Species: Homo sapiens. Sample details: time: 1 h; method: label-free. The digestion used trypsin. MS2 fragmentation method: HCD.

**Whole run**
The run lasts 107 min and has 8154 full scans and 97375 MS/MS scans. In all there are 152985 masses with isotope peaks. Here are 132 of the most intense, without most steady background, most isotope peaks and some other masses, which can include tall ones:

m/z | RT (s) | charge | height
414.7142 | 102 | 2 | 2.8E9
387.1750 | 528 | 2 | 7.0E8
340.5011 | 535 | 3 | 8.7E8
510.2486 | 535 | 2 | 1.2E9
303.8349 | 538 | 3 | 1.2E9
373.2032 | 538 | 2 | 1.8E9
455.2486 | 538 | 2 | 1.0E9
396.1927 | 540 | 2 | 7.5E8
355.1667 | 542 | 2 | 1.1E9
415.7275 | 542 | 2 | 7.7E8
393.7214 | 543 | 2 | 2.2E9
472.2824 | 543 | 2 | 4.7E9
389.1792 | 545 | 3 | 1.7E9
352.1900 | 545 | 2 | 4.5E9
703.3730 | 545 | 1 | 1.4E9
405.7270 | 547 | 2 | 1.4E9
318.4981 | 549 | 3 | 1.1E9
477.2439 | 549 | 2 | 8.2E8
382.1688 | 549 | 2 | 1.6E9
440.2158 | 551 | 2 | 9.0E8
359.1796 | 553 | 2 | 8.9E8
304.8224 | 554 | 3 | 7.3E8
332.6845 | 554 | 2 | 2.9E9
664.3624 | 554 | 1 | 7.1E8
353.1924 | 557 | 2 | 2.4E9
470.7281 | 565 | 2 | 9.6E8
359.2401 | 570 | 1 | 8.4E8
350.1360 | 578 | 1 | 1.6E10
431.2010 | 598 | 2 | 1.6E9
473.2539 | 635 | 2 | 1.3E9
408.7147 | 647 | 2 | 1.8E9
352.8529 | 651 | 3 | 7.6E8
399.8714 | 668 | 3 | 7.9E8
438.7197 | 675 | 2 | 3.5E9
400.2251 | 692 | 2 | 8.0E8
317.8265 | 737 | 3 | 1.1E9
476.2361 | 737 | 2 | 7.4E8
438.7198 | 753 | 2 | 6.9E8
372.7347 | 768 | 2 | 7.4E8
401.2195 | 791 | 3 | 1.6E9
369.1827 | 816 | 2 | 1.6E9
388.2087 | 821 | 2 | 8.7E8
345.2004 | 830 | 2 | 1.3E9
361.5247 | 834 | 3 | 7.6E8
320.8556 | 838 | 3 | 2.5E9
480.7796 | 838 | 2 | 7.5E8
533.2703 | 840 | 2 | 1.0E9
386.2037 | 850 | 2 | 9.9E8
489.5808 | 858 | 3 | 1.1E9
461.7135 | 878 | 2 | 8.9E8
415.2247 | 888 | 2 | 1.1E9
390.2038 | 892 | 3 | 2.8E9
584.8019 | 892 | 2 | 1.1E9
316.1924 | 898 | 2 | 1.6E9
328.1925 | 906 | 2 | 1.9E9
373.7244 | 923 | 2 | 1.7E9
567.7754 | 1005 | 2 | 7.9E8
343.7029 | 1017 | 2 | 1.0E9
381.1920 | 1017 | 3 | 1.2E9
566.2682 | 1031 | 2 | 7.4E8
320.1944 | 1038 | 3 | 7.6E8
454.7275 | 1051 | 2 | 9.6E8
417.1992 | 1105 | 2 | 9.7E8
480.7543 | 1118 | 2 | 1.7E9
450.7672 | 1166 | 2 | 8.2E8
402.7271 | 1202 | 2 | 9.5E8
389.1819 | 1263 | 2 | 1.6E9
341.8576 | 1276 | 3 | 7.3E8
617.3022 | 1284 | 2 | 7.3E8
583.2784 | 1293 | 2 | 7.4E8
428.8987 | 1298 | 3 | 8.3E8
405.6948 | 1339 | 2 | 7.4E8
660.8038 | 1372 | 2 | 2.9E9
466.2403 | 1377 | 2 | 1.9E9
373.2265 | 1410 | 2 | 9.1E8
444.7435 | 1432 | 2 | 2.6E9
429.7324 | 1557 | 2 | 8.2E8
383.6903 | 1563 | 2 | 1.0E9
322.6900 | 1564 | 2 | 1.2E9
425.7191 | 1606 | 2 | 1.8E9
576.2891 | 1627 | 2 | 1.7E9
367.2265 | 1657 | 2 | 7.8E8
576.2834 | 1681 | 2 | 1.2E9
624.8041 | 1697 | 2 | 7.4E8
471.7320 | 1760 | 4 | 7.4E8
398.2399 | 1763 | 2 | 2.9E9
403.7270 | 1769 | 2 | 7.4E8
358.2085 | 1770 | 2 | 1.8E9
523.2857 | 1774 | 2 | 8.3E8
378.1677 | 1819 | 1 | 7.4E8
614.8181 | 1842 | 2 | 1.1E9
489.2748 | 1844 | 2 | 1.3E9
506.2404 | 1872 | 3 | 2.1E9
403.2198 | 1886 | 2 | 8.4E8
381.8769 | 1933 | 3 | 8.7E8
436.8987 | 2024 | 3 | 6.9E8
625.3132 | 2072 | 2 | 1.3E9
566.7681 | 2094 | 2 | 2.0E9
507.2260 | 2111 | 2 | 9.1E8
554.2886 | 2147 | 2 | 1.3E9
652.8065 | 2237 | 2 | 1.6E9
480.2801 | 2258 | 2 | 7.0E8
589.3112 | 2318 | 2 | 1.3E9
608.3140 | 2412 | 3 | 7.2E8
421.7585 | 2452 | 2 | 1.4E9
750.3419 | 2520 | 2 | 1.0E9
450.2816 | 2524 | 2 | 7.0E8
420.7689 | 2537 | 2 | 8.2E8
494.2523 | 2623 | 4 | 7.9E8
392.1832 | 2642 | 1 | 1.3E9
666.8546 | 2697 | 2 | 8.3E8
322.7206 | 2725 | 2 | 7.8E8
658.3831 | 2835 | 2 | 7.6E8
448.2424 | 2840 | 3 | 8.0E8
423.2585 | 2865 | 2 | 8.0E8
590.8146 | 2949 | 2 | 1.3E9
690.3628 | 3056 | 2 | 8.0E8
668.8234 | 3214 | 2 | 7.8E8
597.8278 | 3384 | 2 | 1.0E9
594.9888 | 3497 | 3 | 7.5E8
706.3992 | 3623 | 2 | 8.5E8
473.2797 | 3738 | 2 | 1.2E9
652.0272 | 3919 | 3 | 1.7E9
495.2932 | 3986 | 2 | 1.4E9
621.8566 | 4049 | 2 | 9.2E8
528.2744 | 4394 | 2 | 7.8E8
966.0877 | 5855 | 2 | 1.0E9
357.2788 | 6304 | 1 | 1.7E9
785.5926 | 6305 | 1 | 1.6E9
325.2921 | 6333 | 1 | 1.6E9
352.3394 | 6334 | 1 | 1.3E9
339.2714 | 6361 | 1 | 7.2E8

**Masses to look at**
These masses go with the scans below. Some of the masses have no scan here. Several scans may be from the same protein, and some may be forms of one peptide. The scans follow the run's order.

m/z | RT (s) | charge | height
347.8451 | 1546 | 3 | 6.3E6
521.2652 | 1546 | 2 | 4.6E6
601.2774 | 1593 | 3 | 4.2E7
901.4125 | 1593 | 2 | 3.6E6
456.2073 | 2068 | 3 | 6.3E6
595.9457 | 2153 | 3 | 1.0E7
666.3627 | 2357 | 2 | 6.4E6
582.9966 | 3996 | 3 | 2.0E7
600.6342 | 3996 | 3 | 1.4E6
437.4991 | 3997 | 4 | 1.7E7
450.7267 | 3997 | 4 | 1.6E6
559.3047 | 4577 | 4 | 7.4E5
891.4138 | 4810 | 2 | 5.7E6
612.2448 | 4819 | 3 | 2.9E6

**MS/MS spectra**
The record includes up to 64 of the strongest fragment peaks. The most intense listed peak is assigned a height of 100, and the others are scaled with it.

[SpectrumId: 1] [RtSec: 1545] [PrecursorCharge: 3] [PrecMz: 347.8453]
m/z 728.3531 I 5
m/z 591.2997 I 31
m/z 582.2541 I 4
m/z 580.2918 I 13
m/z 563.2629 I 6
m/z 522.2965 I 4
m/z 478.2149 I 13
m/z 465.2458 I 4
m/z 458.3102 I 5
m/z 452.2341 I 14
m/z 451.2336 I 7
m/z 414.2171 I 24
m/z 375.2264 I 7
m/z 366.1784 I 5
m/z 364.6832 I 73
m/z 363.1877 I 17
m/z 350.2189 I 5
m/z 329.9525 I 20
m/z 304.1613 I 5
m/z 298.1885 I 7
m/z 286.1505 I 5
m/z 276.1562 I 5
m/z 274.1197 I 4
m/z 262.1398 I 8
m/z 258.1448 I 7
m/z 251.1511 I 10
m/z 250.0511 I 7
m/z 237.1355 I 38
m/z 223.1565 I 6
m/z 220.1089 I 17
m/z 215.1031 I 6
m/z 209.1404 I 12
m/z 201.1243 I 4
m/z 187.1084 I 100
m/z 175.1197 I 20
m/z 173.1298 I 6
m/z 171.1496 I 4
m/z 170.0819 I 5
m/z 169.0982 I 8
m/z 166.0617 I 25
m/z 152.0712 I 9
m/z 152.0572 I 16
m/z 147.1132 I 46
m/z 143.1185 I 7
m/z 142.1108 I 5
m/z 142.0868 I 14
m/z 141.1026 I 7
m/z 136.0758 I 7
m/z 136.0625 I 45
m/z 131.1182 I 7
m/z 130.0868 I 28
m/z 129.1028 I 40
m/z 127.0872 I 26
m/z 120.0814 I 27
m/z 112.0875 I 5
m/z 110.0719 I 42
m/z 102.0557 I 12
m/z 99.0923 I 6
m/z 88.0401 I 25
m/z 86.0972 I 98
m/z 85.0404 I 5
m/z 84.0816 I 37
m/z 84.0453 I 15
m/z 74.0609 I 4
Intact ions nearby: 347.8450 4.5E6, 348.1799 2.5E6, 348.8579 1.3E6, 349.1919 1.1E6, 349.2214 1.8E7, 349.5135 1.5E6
Top hit: DVVHLDSEK (prob. 99%)
Peaks accounted for:
74.0609 y1++
84.0453 Imm-E-H2O
84.0816 Imm-K-NH3
86.0972 Imm-L/I
88.0401 a1+
102.0557 Imm-E
110.0719 Imm-H
129.1028 y1-H2O+
130.0868 y1-NH3+
147.1132 y1+
187.1084 a2+
209.1404 int VH-CO
215.1031 b2+
223.1565 int HL-CO
237.1355 int VH
251.1511 int HL
258.1448 y2-H2O+
276.1562 y2+
350.2189 int VHL
363.1877 y3+
364.6832 y6++
366.1784 int HLD
414.2171 y7++
451.2336 b4+
465.2458 int VHLD
478.2149 y4+
591.2997 y5+
728.3531 y6+

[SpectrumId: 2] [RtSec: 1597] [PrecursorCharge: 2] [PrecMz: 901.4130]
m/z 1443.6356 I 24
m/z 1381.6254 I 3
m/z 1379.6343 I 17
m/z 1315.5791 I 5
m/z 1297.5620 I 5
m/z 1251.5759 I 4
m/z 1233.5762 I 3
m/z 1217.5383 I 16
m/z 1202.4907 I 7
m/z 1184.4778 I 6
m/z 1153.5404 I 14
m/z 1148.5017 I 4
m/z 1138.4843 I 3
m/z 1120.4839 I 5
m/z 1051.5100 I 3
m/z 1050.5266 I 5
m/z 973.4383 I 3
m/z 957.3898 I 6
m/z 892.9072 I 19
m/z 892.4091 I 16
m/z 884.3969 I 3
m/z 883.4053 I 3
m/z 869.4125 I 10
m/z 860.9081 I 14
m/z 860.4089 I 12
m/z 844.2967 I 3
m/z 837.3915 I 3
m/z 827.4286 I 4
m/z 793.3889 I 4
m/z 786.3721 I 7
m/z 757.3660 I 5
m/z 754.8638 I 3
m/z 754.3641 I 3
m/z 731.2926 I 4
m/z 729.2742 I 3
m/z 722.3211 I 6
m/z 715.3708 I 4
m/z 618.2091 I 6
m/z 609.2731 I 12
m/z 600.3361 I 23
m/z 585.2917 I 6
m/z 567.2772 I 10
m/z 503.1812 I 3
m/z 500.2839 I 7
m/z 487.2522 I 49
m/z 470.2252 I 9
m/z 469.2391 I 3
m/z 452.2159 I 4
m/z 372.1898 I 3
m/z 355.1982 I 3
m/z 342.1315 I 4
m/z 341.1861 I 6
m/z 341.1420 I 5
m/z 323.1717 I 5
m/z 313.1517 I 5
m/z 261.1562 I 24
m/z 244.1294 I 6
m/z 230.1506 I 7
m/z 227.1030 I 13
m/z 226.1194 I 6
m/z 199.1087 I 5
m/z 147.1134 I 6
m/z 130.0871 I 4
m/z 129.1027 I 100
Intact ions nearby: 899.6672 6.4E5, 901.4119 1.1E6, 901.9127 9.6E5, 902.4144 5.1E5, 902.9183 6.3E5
Top hit: ETKPEPM(+15.99)EEDLPENK (prob. 99%)
Peaks accounted for:
129.1027 y1-H2O+
130.0871 y1-NH3+
147.1134 y1+
199.1087 int PE-CO
227.1030 int PE
230.1506 int TK
244.1294 y2-NH3+
261.1562 y2+
341.1861 b3-H2O+
355.1982 int KPE
372.1898 y3-H2O+
469.2391 y4-H2O+
470.2252 y4-NH3+
487.2522 y4+
503.1812 int EPM(+15.99)E
567.2772 b5-H2O+
585.2917 b5+
600.3361 y5+
609.2731 y10++
618.2091 int PM(+15.99)EED
715.3708 y6+
722.3211 y12++
729.2742 int PEPM(+15.99)EE
731.2926 int PM(+15.99)EEDL
754.3641 y13-CH4SO++
754.8638 y13-CH4SO++ M+1
786.3721 y13++
869.4125 precursor-CH4SO++
892.4091 precursor-H2O++
892.9072 precursor-NH3++
1120.4839 y9+
1153.5404 y10-CH4SO+
1184.4778 b10-H2O+
1202.4907 b10+
1217.5383 y10+
1251.5759 b11-CH4SO+
1297.5620 b11-H2O+
1315.5791 b11+
1379.6343 y12-CH4SO+
1443.6356 y12+

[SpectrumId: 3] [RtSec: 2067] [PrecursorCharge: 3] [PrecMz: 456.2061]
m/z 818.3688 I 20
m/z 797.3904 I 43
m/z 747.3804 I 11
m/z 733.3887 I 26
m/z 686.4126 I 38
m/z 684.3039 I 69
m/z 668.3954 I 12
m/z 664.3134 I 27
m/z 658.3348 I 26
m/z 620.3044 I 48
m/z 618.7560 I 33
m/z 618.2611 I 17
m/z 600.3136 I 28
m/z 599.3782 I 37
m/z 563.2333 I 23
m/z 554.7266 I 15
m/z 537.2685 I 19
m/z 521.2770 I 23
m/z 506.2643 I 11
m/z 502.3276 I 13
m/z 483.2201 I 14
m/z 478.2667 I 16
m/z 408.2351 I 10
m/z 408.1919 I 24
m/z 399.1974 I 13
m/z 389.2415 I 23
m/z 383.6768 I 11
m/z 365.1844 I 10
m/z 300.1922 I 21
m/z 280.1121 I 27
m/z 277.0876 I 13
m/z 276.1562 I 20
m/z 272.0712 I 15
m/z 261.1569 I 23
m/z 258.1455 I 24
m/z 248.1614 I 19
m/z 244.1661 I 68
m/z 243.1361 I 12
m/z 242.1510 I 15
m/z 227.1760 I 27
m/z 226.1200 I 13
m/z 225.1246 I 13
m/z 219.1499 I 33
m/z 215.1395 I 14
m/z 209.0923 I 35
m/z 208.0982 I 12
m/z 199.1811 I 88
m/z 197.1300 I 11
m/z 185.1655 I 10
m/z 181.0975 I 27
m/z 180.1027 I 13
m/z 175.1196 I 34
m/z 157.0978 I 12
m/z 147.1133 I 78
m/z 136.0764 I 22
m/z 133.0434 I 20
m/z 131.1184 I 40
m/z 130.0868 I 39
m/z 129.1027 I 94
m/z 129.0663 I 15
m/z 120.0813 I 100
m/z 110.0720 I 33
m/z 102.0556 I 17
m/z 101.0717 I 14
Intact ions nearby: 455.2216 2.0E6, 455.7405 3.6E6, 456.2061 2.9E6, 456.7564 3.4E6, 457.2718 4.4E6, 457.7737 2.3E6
Top hit: LQC(+57.02)FC(+57.02)HLC(+57.02)TK (prob. 99%)
Peaks accounted for:
101.0717 Imm-Q
110.0720 Imm-H
120.0813 Imm-F
129.1027 y1-H2O+
130.0868 y1-NH3+
133.0434 Imm-C(cam)
147.1133 y1+
225.1246 b2-NH3+
242.1510 b2+
248.1614 y2+
408.1919 y3+
483.2201 y7++
521.2770 y4+
554.7266 y8-NH3++
563.2333 y8++
618.2611 y9-H2O++
618.7560 y9-NH3++
658.3348 y5+
818.3688 y6+

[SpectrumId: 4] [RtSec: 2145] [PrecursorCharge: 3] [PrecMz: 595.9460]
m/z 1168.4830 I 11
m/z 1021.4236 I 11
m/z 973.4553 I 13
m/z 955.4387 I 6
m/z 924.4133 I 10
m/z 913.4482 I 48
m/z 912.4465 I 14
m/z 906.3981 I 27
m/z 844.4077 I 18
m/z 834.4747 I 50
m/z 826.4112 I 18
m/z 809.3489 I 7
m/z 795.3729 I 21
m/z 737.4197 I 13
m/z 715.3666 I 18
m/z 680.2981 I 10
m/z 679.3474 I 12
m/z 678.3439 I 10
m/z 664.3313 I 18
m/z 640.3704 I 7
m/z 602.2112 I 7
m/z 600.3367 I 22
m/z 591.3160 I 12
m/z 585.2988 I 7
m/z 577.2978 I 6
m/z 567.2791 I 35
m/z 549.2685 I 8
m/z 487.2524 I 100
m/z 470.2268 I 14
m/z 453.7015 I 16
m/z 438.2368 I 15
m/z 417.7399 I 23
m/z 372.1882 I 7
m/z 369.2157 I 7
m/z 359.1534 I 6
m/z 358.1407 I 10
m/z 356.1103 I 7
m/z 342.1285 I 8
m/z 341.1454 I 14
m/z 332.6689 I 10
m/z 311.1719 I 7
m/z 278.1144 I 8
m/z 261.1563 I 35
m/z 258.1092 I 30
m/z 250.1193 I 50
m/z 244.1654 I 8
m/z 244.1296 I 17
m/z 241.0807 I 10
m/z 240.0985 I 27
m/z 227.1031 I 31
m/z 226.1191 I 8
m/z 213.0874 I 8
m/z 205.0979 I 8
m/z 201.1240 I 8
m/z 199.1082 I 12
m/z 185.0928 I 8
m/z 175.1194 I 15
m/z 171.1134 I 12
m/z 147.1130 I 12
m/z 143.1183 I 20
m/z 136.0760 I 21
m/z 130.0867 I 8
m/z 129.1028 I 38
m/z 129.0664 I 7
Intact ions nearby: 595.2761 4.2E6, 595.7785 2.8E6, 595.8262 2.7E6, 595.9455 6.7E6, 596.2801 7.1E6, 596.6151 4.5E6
Compared with scan 2, the neutral mass is about 16.00 Da lighter. Shared peaks include that scan's y1+, y2+, y4+, y5+ and y6+.
Top hit: ETKPEPMEEDLPENK (prob. 99%)
Peaks accounted for:
129.1028 y1-H2O+
130.0867 y1-NH3+
147.1130 y1+
213.0874 b2-H2O+
244.1296 y4++
261.1563 y2+
332.6689 b6-H2O++
341.1454 int PEN
372.1882 y3-H2O+
438.2368 b4-H2O+
470.2268 y4-NH3+
487.2524 y4+
567.2791 b5-H2O+
600.3367 y5+
602.2112 int PMEED
664.3313 b6-H2O+
715.3666 y6+
795.3729 b7-H2O+
844.4077 y7+
924.4133 b8-H2O+
955.4387 y8-H2O+
973.4553 y8+
1168.4830 b10-H2O+
Likely interfering peptide: AVDPEDDFQR (2+), giving b2+ 171.1134, y1+ 175.1194, y5+ 680.2981, y6+ 809.3489, y7+ 906.3981, y8+ 1021.4236

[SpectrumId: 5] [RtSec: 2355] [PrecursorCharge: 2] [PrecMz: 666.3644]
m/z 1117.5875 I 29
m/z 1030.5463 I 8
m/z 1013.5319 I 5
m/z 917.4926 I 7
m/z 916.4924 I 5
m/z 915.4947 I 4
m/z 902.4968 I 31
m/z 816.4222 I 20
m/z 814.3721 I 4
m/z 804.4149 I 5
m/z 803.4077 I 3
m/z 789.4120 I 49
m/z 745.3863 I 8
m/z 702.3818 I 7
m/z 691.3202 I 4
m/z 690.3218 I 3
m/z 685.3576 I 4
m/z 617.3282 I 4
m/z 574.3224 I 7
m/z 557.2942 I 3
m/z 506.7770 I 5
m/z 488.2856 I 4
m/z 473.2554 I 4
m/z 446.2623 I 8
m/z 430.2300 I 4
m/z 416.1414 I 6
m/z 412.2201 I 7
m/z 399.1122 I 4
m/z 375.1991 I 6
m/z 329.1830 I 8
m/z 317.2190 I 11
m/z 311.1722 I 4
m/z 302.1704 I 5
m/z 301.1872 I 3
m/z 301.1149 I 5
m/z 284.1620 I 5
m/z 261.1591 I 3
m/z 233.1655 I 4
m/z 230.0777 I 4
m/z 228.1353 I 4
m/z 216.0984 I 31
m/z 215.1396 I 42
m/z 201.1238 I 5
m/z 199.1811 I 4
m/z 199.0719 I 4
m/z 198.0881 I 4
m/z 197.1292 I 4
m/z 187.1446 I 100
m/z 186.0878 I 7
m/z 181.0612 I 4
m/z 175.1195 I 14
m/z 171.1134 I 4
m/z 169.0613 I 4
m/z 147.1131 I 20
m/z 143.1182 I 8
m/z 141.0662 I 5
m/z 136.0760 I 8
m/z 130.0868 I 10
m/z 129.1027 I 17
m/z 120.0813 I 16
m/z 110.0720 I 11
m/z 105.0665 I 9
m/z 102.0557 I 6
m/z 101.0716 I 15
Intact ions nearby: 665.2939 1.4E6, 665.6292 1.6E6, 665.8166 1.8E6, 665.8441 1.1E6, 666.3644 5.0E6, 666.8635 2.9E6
Top hit: TLSQLSQQEGIK (prob. 99%)
Peaks accounted for:
101.0716 Imm-Q
102.0557 Imm-E
129.1027 y1-H2O+
130.0868 y1-NH3+
143.1182 int GI-CO
147.1131 y1+
171.1134 int GI
187.1446 a2+
197.1292 b2-H2O+
198.0881 int SQ-H2O
201.1238 int LS
215.1396 b2+
216.0984 int SQ
284.1620 b3-H2O+
302.1704 b3+
311.1722 int LSQ-H2O
317.2190 y3+
329.1830 int LSQ
412.2201 b4-H2O+
430.2300 b4+
446.2623 y4+
506.7770 y9-H2O++
557.2942 y5-NH3+
574.3224 y5+
685.3576 y6-NH3+
702.3818 y6+
789.4120 y7+
902.4968 y8+
1013.5319 y9-NH3+
1030.5463 y9+
1117.5875 y10+
Likely interfering peptide: GEGGILINSQGER (2+), giving y1+ 175.1195, b4+ 301.1149, y6+ 690.3218, y7+ 803.4077, y8+ 916.4924

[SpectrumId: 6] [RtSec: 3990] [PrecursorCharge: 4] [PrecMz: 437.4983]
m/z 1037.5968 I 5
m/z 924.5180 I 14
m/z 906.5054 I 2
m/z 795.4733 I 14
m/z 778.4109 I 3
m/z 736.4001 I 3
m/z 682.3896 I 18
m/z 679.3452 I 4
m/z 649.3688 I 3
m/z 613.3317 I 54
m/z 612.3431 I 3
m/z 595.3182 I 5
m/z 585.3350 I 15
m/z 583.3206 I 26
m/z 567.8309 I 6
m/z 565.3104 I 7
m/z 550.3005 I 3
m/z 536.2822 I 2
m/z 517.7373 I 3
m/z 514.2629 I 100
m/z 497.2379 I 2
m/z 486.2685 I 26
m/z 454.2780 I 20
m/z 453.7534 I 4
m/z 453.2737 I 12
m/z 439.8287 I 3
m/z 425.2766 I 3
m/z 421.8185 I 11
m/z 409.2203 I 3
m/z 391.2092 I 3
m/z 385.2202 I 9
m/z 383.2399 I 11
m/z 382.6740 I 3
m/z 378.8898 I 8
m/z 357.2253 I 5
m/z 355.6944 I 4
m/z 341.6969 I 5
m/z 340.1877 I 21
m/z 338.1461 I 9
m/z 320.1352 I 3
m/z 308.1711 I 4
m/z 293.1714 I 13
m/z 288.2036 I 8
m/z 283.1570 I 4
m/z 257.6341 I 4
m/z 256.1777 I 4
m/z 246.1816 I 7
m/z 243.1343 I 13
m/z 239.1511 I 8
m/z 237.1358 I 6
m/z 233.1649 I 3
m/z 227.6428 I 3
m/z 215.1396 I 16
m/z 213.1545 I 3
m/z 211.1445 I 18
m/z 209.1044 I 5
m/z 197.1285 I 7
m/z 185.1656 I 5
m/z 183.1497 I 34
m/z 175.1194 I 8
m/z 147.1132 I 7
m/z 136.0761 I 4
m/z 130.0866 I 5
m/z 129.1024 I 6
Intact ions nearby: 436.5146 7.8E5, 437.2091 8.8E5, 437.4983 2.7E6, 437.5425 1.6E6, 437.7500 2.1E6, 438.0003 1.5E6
Top hit: VREEVPLELVEAHVK (prob. 99%)
Peaks accounted for:
129.1024 y1-H2O+
130.0866 y1-NH3+
147.1132 y1+
183.1497 int PL-CO
197.1285 int VP
209.1044 int AH
211.1445 int PL
215.1396 int LE-CO
227.6428 y4++
237.1358 int HV
239.1511 b2-NH3+
243.1343 int LE
246.1816 y2+
256.1777 b2+
257.6341 b4++
283.1570 y5-H2O++
308.1711 int AHV
320.1352 int EAH-H2O
338.1461 int EAH
340.1877 int PLE
341.6969 y6++
355.6944 b6++
357.2253 a3+
378.8898 y10+++
383.2399 y3+
385.2202 b3+
453.2737 int PLEL
453.7534 y8-H2O++
454.2780 y4+
486.2685 a4+
497.2379 b4-NH3+
514.2629 b4+
565.3104 y5-H2O+
567.8309 y10++
583.3206 y5+
585.3350 a5+
595.3182 b5-H2O+
613.3317 b5+
682.3896 y6+
795.4733 y7+
906.5054 y8-H2O+
924.5180 y8+
1037.5968 y9+

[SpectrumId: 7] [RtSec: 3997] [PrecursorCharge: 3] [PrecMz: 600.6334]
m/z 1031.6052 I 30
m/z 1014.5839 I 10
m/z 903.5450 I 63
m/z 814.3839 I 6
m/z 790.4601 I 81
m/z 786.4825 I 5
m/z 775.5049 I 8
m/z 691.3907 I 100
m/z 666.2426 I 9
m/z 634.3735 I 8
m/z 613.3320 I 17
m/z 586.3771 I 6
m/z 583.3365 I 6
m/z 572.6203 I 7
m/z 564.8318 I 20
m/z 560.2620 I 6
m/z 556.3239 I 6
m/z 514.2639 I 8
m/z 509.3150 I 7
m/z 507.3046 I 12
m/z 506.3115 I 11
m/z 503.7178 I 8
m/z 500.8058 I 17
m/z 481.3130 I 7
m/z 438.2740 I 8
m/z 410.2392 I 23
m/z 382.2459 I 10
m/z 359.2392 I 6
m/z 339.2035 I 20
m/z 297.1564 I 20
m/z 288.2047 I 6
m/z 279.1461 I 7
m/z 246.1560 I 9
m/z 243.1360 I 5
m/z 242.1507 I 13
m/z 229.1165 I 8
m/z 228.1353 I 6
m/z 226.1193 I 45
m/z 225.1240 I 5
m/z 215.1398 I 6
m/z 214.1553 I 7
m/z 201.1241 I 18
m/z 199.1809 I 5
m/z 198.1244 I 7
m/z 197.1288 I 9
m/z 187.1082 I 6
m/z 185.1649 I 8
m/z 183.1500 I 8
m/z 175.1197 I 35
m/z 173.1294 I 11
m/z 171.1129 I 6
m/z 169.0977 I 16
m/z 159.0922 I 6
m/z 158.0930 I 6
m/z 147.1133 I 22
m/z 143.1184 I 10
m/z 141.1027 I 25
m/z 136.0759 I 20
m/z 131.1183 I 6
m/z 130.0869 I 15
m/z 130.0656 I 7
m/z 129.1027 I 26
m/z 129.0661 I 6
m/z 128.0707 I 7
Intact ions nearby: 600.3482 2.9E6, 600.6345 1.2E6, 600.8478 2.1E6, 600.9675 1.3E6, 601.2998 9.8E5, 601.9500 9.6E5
Top hit: VREEVPLELVEAHVK, carrying an iron(III) ion in place of three protons (+52.911 Da) at an undetermined site (prob. 40%)
Peaks accounted for:
129.1027 y1-H2O+
130.0869 y1-NH3+
147.1133 y1+
666.2426 b5+

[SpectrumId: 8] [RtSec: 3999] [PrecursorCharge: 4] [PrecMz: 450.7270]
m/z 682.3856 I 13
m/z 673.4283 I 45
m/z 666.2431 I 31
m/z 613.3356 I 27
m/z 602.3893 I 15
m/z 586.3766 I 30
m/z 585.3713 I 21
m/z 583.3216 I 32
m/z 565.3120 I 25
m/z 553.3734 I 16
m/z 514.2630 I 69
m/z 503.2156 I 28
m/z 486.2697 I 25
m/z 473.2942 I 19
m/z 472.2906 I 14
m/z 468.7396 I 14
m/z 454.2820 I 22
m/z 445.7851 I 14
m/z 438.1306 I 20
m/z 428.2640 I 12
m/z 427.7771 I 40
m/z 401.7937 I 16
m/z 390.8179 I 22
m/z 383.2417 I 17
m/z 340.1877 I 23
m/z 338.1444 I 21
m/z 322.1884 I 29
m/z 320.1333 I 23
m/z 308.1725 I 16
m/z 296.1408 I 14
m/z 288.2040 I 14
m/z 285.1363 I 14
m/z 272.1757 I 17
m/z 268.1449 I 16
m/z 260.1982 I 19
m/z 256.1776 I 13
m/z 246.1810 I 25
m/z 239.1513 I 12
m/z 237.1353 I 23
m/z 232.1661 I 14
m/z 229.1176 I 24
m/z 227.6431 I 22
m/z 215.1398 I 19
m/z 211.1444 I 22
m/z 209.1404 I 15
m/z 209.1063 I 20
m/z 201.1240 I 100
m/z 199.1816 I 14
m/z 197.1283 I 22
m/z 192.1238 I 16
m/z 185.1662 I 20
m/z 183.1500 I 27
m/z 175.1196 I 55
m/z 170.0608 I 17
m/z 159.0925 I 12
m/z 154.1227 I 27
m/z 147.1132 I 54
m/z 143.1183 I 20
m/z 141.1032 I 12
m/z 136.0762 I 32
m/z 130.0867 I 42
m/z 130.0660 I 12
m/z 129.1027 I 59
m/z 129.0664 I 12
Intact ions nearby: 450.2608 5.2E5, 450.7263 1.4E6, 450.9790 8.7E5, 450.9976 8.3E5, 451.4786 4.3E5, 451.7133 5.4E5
Relative to scan 6, this peptide measures about 52.91 Da heavier. Shared peaks include that scan's b2+, y1+, y2+, y3+, y4+, y4++, y5+ and y6+. Moved by the same mass: that scan's b3+ to 438.1306, b5+ to 666.2431.
Top hit: VREEVPLELVEAHVK + an iron(III) ion in place of three protons (+52.911 Da) (site open) (prob. 90%)
Peaks accounted for:
129.1027 y1-H2O+
130.0867 y1-NH3+
147.1132 y1+
192.1238 y3++
227.6431 y4++
239.1513 b2-NH3+
246.1810 y2+
256.1776 b2+
308.1725 int AHV
320.1333 int EAH-H2O
338.1444 int EAH
340.1877 int PLE
383.2417 y3+
438.1306 b3+
454.2820 y4+
503.2156 b8++
565.3120 y5-H2O+
583.3216 y5+
666.2431 b5+
682.3856 y6+

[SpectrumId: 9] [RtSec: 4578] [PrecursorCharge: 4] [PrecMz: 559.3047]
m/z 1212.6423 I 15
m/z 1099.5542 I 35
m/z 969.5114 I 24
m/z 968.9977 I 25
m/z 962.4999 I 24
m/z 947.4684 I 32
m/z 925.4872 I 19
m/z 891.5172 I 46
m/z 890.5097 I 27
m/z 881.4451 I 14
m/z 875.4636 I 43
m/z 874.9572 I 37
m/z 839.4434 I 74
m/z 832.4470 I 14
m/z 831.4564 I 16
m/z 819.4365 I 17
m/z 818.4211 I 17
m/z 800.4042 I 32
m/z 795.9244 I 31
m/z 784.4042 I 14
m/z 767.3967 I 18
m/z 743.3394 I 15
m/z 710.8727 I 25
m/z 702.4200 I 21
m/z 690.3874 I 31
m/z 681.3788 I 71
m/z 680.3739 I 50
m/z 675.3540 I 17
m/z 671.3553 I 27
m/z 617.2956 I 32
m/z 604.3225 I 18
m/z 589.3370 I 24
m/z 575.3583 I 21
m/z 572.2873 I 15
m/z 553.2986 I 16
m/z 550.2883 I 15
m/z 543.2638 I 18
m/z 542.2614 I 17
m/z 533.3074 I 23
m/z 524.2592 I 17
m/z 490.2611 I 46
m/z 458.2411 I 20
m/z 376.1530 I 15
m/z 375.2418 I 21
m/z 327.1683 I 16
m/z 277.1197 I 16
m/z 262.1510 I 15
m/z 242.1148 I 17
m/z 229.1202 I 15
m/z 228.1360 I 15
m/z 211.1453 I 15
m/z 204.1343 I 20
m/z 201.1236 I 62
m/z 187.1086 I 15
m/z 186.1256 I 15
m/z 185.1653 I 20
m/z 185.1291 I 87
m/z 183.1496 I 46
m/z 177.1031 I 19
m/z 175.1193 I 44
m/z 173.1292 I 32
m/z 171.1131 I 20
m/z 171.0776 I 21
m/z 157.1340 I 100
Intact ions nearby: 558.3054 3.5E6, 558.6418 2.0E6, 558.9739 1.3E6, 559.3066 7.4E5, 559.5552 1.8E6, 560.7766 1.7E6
Top hit: LALSTASGLAHLHMEIVGTQGK (prob. 99%)
Peaks accounted for:
157.1340 a2+
185.1291 b2+
186.1256 y2-H2O+
187.1086 y2-NH3+
204.1343 y2+
490.2611 y5+
550.2883 y10++
589.3370 y6+
675.3540 y12++
702.4200 y7+
710.8727 y13++
795.9244 y15++
831.4564 y8+
839.4434 y16++
874.9572 y17++
875.4636 y17++ M+1
925.4872 y18++
962.4999 y9+
968.9977 y19++
1099.5542 y10+
1212.6423 y11+

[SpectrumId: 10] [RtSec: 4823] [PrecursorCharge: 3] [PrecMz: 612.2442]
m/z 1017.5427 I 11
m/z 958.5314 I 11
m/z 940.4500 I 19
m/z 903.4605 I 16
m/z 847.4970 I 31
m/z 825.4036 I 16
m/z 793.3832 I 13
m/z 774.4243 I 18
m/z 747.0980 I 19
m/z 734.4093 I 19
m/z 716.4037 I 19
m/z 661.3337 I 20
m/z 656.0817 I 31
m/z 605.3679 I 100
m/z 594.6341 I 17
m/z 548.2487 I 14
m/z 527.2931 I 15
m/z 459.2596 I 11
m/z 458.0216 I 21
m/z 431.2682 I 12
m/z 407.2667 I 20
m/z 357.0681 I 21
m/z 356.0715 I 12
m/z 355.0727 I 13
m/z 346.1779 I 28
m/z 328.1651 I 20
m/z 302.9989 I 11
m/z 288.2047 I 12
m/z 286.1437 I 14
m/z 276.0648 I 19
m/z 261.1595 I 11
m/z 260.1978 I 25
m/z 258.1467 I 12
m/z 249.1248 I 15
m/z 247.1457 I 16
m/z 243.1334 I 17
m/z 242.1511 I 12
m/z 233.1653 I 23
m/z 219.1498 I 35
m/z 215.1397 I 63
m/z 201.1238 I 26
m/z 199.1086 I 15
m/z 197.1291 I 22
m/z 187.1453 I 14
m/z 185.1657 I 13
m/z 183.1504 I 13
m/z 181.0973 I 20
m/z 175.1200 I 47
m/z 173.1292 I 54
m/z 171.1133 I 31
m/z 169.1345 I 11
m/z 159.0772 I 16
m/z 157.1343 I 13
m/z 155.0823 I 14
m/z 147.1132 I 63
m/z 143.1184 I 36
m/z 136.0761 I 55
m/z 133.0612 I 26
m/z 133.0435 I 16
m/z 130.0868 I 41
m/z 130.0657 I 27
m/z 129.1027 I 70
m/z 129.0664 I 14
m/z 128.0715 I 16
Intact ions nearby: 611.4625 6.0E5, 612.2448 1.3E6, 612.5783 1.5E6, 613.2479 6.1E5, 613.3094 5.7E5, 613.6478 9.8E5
Top hit: DC(+57.02)EEC(+57.02)IQLEPTFIK + an iron(III) ion in place of three protons (+52.911 Da) (site open) (prob. 90%)
Peaks accounted for:
129.1027 y1-H2O+
130.0868 y1-NH3+
133.0435 Imm-C(cam)
147.1132 y1+
260.1978 y2+
276.0648 b2+
328.1651 int PTF-H2O
346.1779 int PTF
407.2667 y3+
458.0216 b3+
459.2596 int PTFI
605.3679 y5+
716.4037 y6-H2O+
734.4093 y6+
747.0980 b5+
847.4970 y7+
958.5314 y8-NH3+

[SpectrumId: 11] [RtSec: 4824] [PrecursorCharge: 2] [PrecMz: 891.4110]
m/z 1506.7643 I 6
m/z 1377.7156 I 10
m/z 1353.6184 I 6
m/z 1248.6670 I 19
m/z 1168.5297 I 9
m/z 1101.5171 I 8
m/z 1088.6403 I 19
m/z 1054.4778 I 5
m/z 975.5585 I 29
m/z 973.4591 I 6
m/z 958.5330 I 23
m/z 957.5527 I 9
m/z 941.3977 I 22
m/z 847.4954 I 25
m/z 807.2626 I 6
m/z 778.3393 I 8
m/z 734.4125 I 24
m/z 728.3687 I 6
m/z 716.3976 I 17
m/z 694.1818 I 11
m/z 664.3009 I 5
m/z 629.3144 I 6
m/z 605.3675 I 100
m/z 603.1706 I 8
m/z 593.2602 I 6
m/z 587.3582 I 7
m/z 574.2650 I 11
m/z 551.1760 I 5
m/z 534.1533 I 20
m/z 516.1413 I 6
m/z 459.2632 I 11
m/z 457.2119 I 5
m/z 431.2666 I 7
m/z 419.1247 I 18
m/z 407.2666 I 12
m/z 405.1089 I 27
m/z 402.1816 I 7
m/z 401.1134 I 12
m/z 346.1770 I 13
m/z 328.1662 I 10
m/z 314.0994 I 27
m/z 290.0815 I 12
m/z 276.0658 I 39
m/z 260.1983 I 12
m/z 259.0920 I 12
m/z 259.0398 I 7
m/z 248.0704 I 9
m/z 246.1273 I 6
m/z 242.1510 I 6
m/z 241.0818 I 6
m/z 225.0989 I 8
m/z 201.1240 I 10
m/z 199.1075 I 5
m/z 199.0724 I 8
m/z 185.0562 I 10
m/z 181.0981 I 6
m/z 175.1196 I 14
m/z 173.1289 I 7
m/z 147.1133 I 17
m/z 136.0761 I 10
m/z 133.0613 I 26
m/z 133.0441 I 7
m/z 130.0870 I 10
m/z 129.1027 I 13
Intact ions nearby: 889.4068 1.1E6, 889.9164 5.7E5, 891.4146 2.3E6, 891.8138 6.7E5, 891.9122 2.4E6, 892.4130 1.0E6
Compared with scan 10, this peptide measures about 52.90 Da lighter. The peaks in common include that scan's b2+, y1+, y2+, y3+, y5+, y6+ and y7+. Shifted by that mass: that scan's b3+ to 405.1089, b5+ to 694.1818.
Top hit: DC(+57.02)EEC(+57.02)IQLEPTFIK (prob. 99%)
Peaks accounted for:
129.1027 y1-H2O+
130.0870 y1-NH3+
133.0441 Imm-C(cam)
147.1133 y1+
181.0981 int PT-H2O
199.1075 int PT
241.0818 int EE-H2O
242.1510 int IQ
248.0704 a2+
259.0920 int EE
260.1983 y2+
276.0658 b2+
290.0815 int C(+57.02)E
328.1662 int PTF-H2O
346.1770 int PTF
401.1134 int C(+57.02)EE-H2O
402.1816 int C(+57.02)IQ
405.1089 b3+
407.2666 y3+
419.1247 int C(+57.02)EE
459.2632 int PTFI
516.1413 b4-H2O+
534.1533 b4+
587.3582 y5-H2O+
605.3675 y5+
694.1818 b5+
716.3976 y6-H2O+
734.4125 y6+
807.2626 b6+
847.4954 y7+
957.5527 y8-H2O+
958.5330 y8-NH3+
975.5585 y8+
1088.6403 y9+
1248.6670 y10+
1377.7156 y11+
1506.7643 y12+
Likely interfering peptide: HSSVYPTQEELEAVQNMVSHTER (3+), giving y1+ 175.1196, b2+ 225.0989, b5+ 574.2650, y6+ 728.3687, y8+ 973.4591, y9+ 1101.5171

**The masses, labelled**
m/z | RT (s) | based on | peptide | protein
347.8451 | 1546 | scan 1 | DVVHLDSEK | PDIA5
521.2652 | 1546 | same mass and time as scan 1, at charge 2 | DVVHLDSEK | PDIA5
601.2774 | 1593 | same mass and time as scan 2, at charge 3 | ETKPEPM(+15.99)EEDLPENK | STIP1
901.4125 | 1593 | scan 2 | ETKPEPM(+15.99)EEDLPENK | STIP1
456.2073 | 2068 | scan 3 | LQC(+57.02)FC(+57.02)HLC(+57.02)TK | TGFBR1
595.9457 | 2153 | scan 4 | ETKPEPMEEDLPENK | STIP1
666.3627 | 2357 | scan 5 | TLSQLSQQEGIK | TGFBR1
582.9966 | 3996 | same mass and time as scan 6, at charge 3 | VREEVPLELVEAHVK | SMARCC1
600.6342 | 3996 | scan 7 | VREEVPLELVEAHVK and an iron(III) ion in place of three protons (+52.911 Da), position not fixed by the fragments (only a guess) | SMARCC1, if the peptide is right
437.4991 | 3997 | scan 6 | VREEVPLELVEAHVK | SMARCC1
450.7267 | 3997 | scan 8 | VREEVPLELVEAHVK with an iron(III) ion in place of three protons (+52.911 Da) (unlocalised) | SMARCC1
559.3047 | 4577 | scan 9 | LALSTASGLAHLHMEIVGTQGK | TGFBR1
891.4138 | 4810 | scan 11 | DC(+57.02)EEC(+57.02)IQLEPTFIK | STIP1
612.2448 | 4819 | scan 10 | DC(+57.02)EEC(+57.02)IQLEPTFIK and an iron(III) ion in place of three protons (+52.911 Da), position not fixed by the fragments | STIP1

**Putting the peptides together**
- Scans 2, 4, 10 and 11: 2 peptides of Stress-induced-phosphoprotein 1 (STIP1, P31948). These scans cover residues 208-222 and 416-429 of its 543 residues.
- Scans 3, 5 and 9: 3 peptides of TGF-beta receptor type-1 (TGFBR1, P36897). These scans cover residues 34-43, 305-326 and 491-502 of its 503 residues.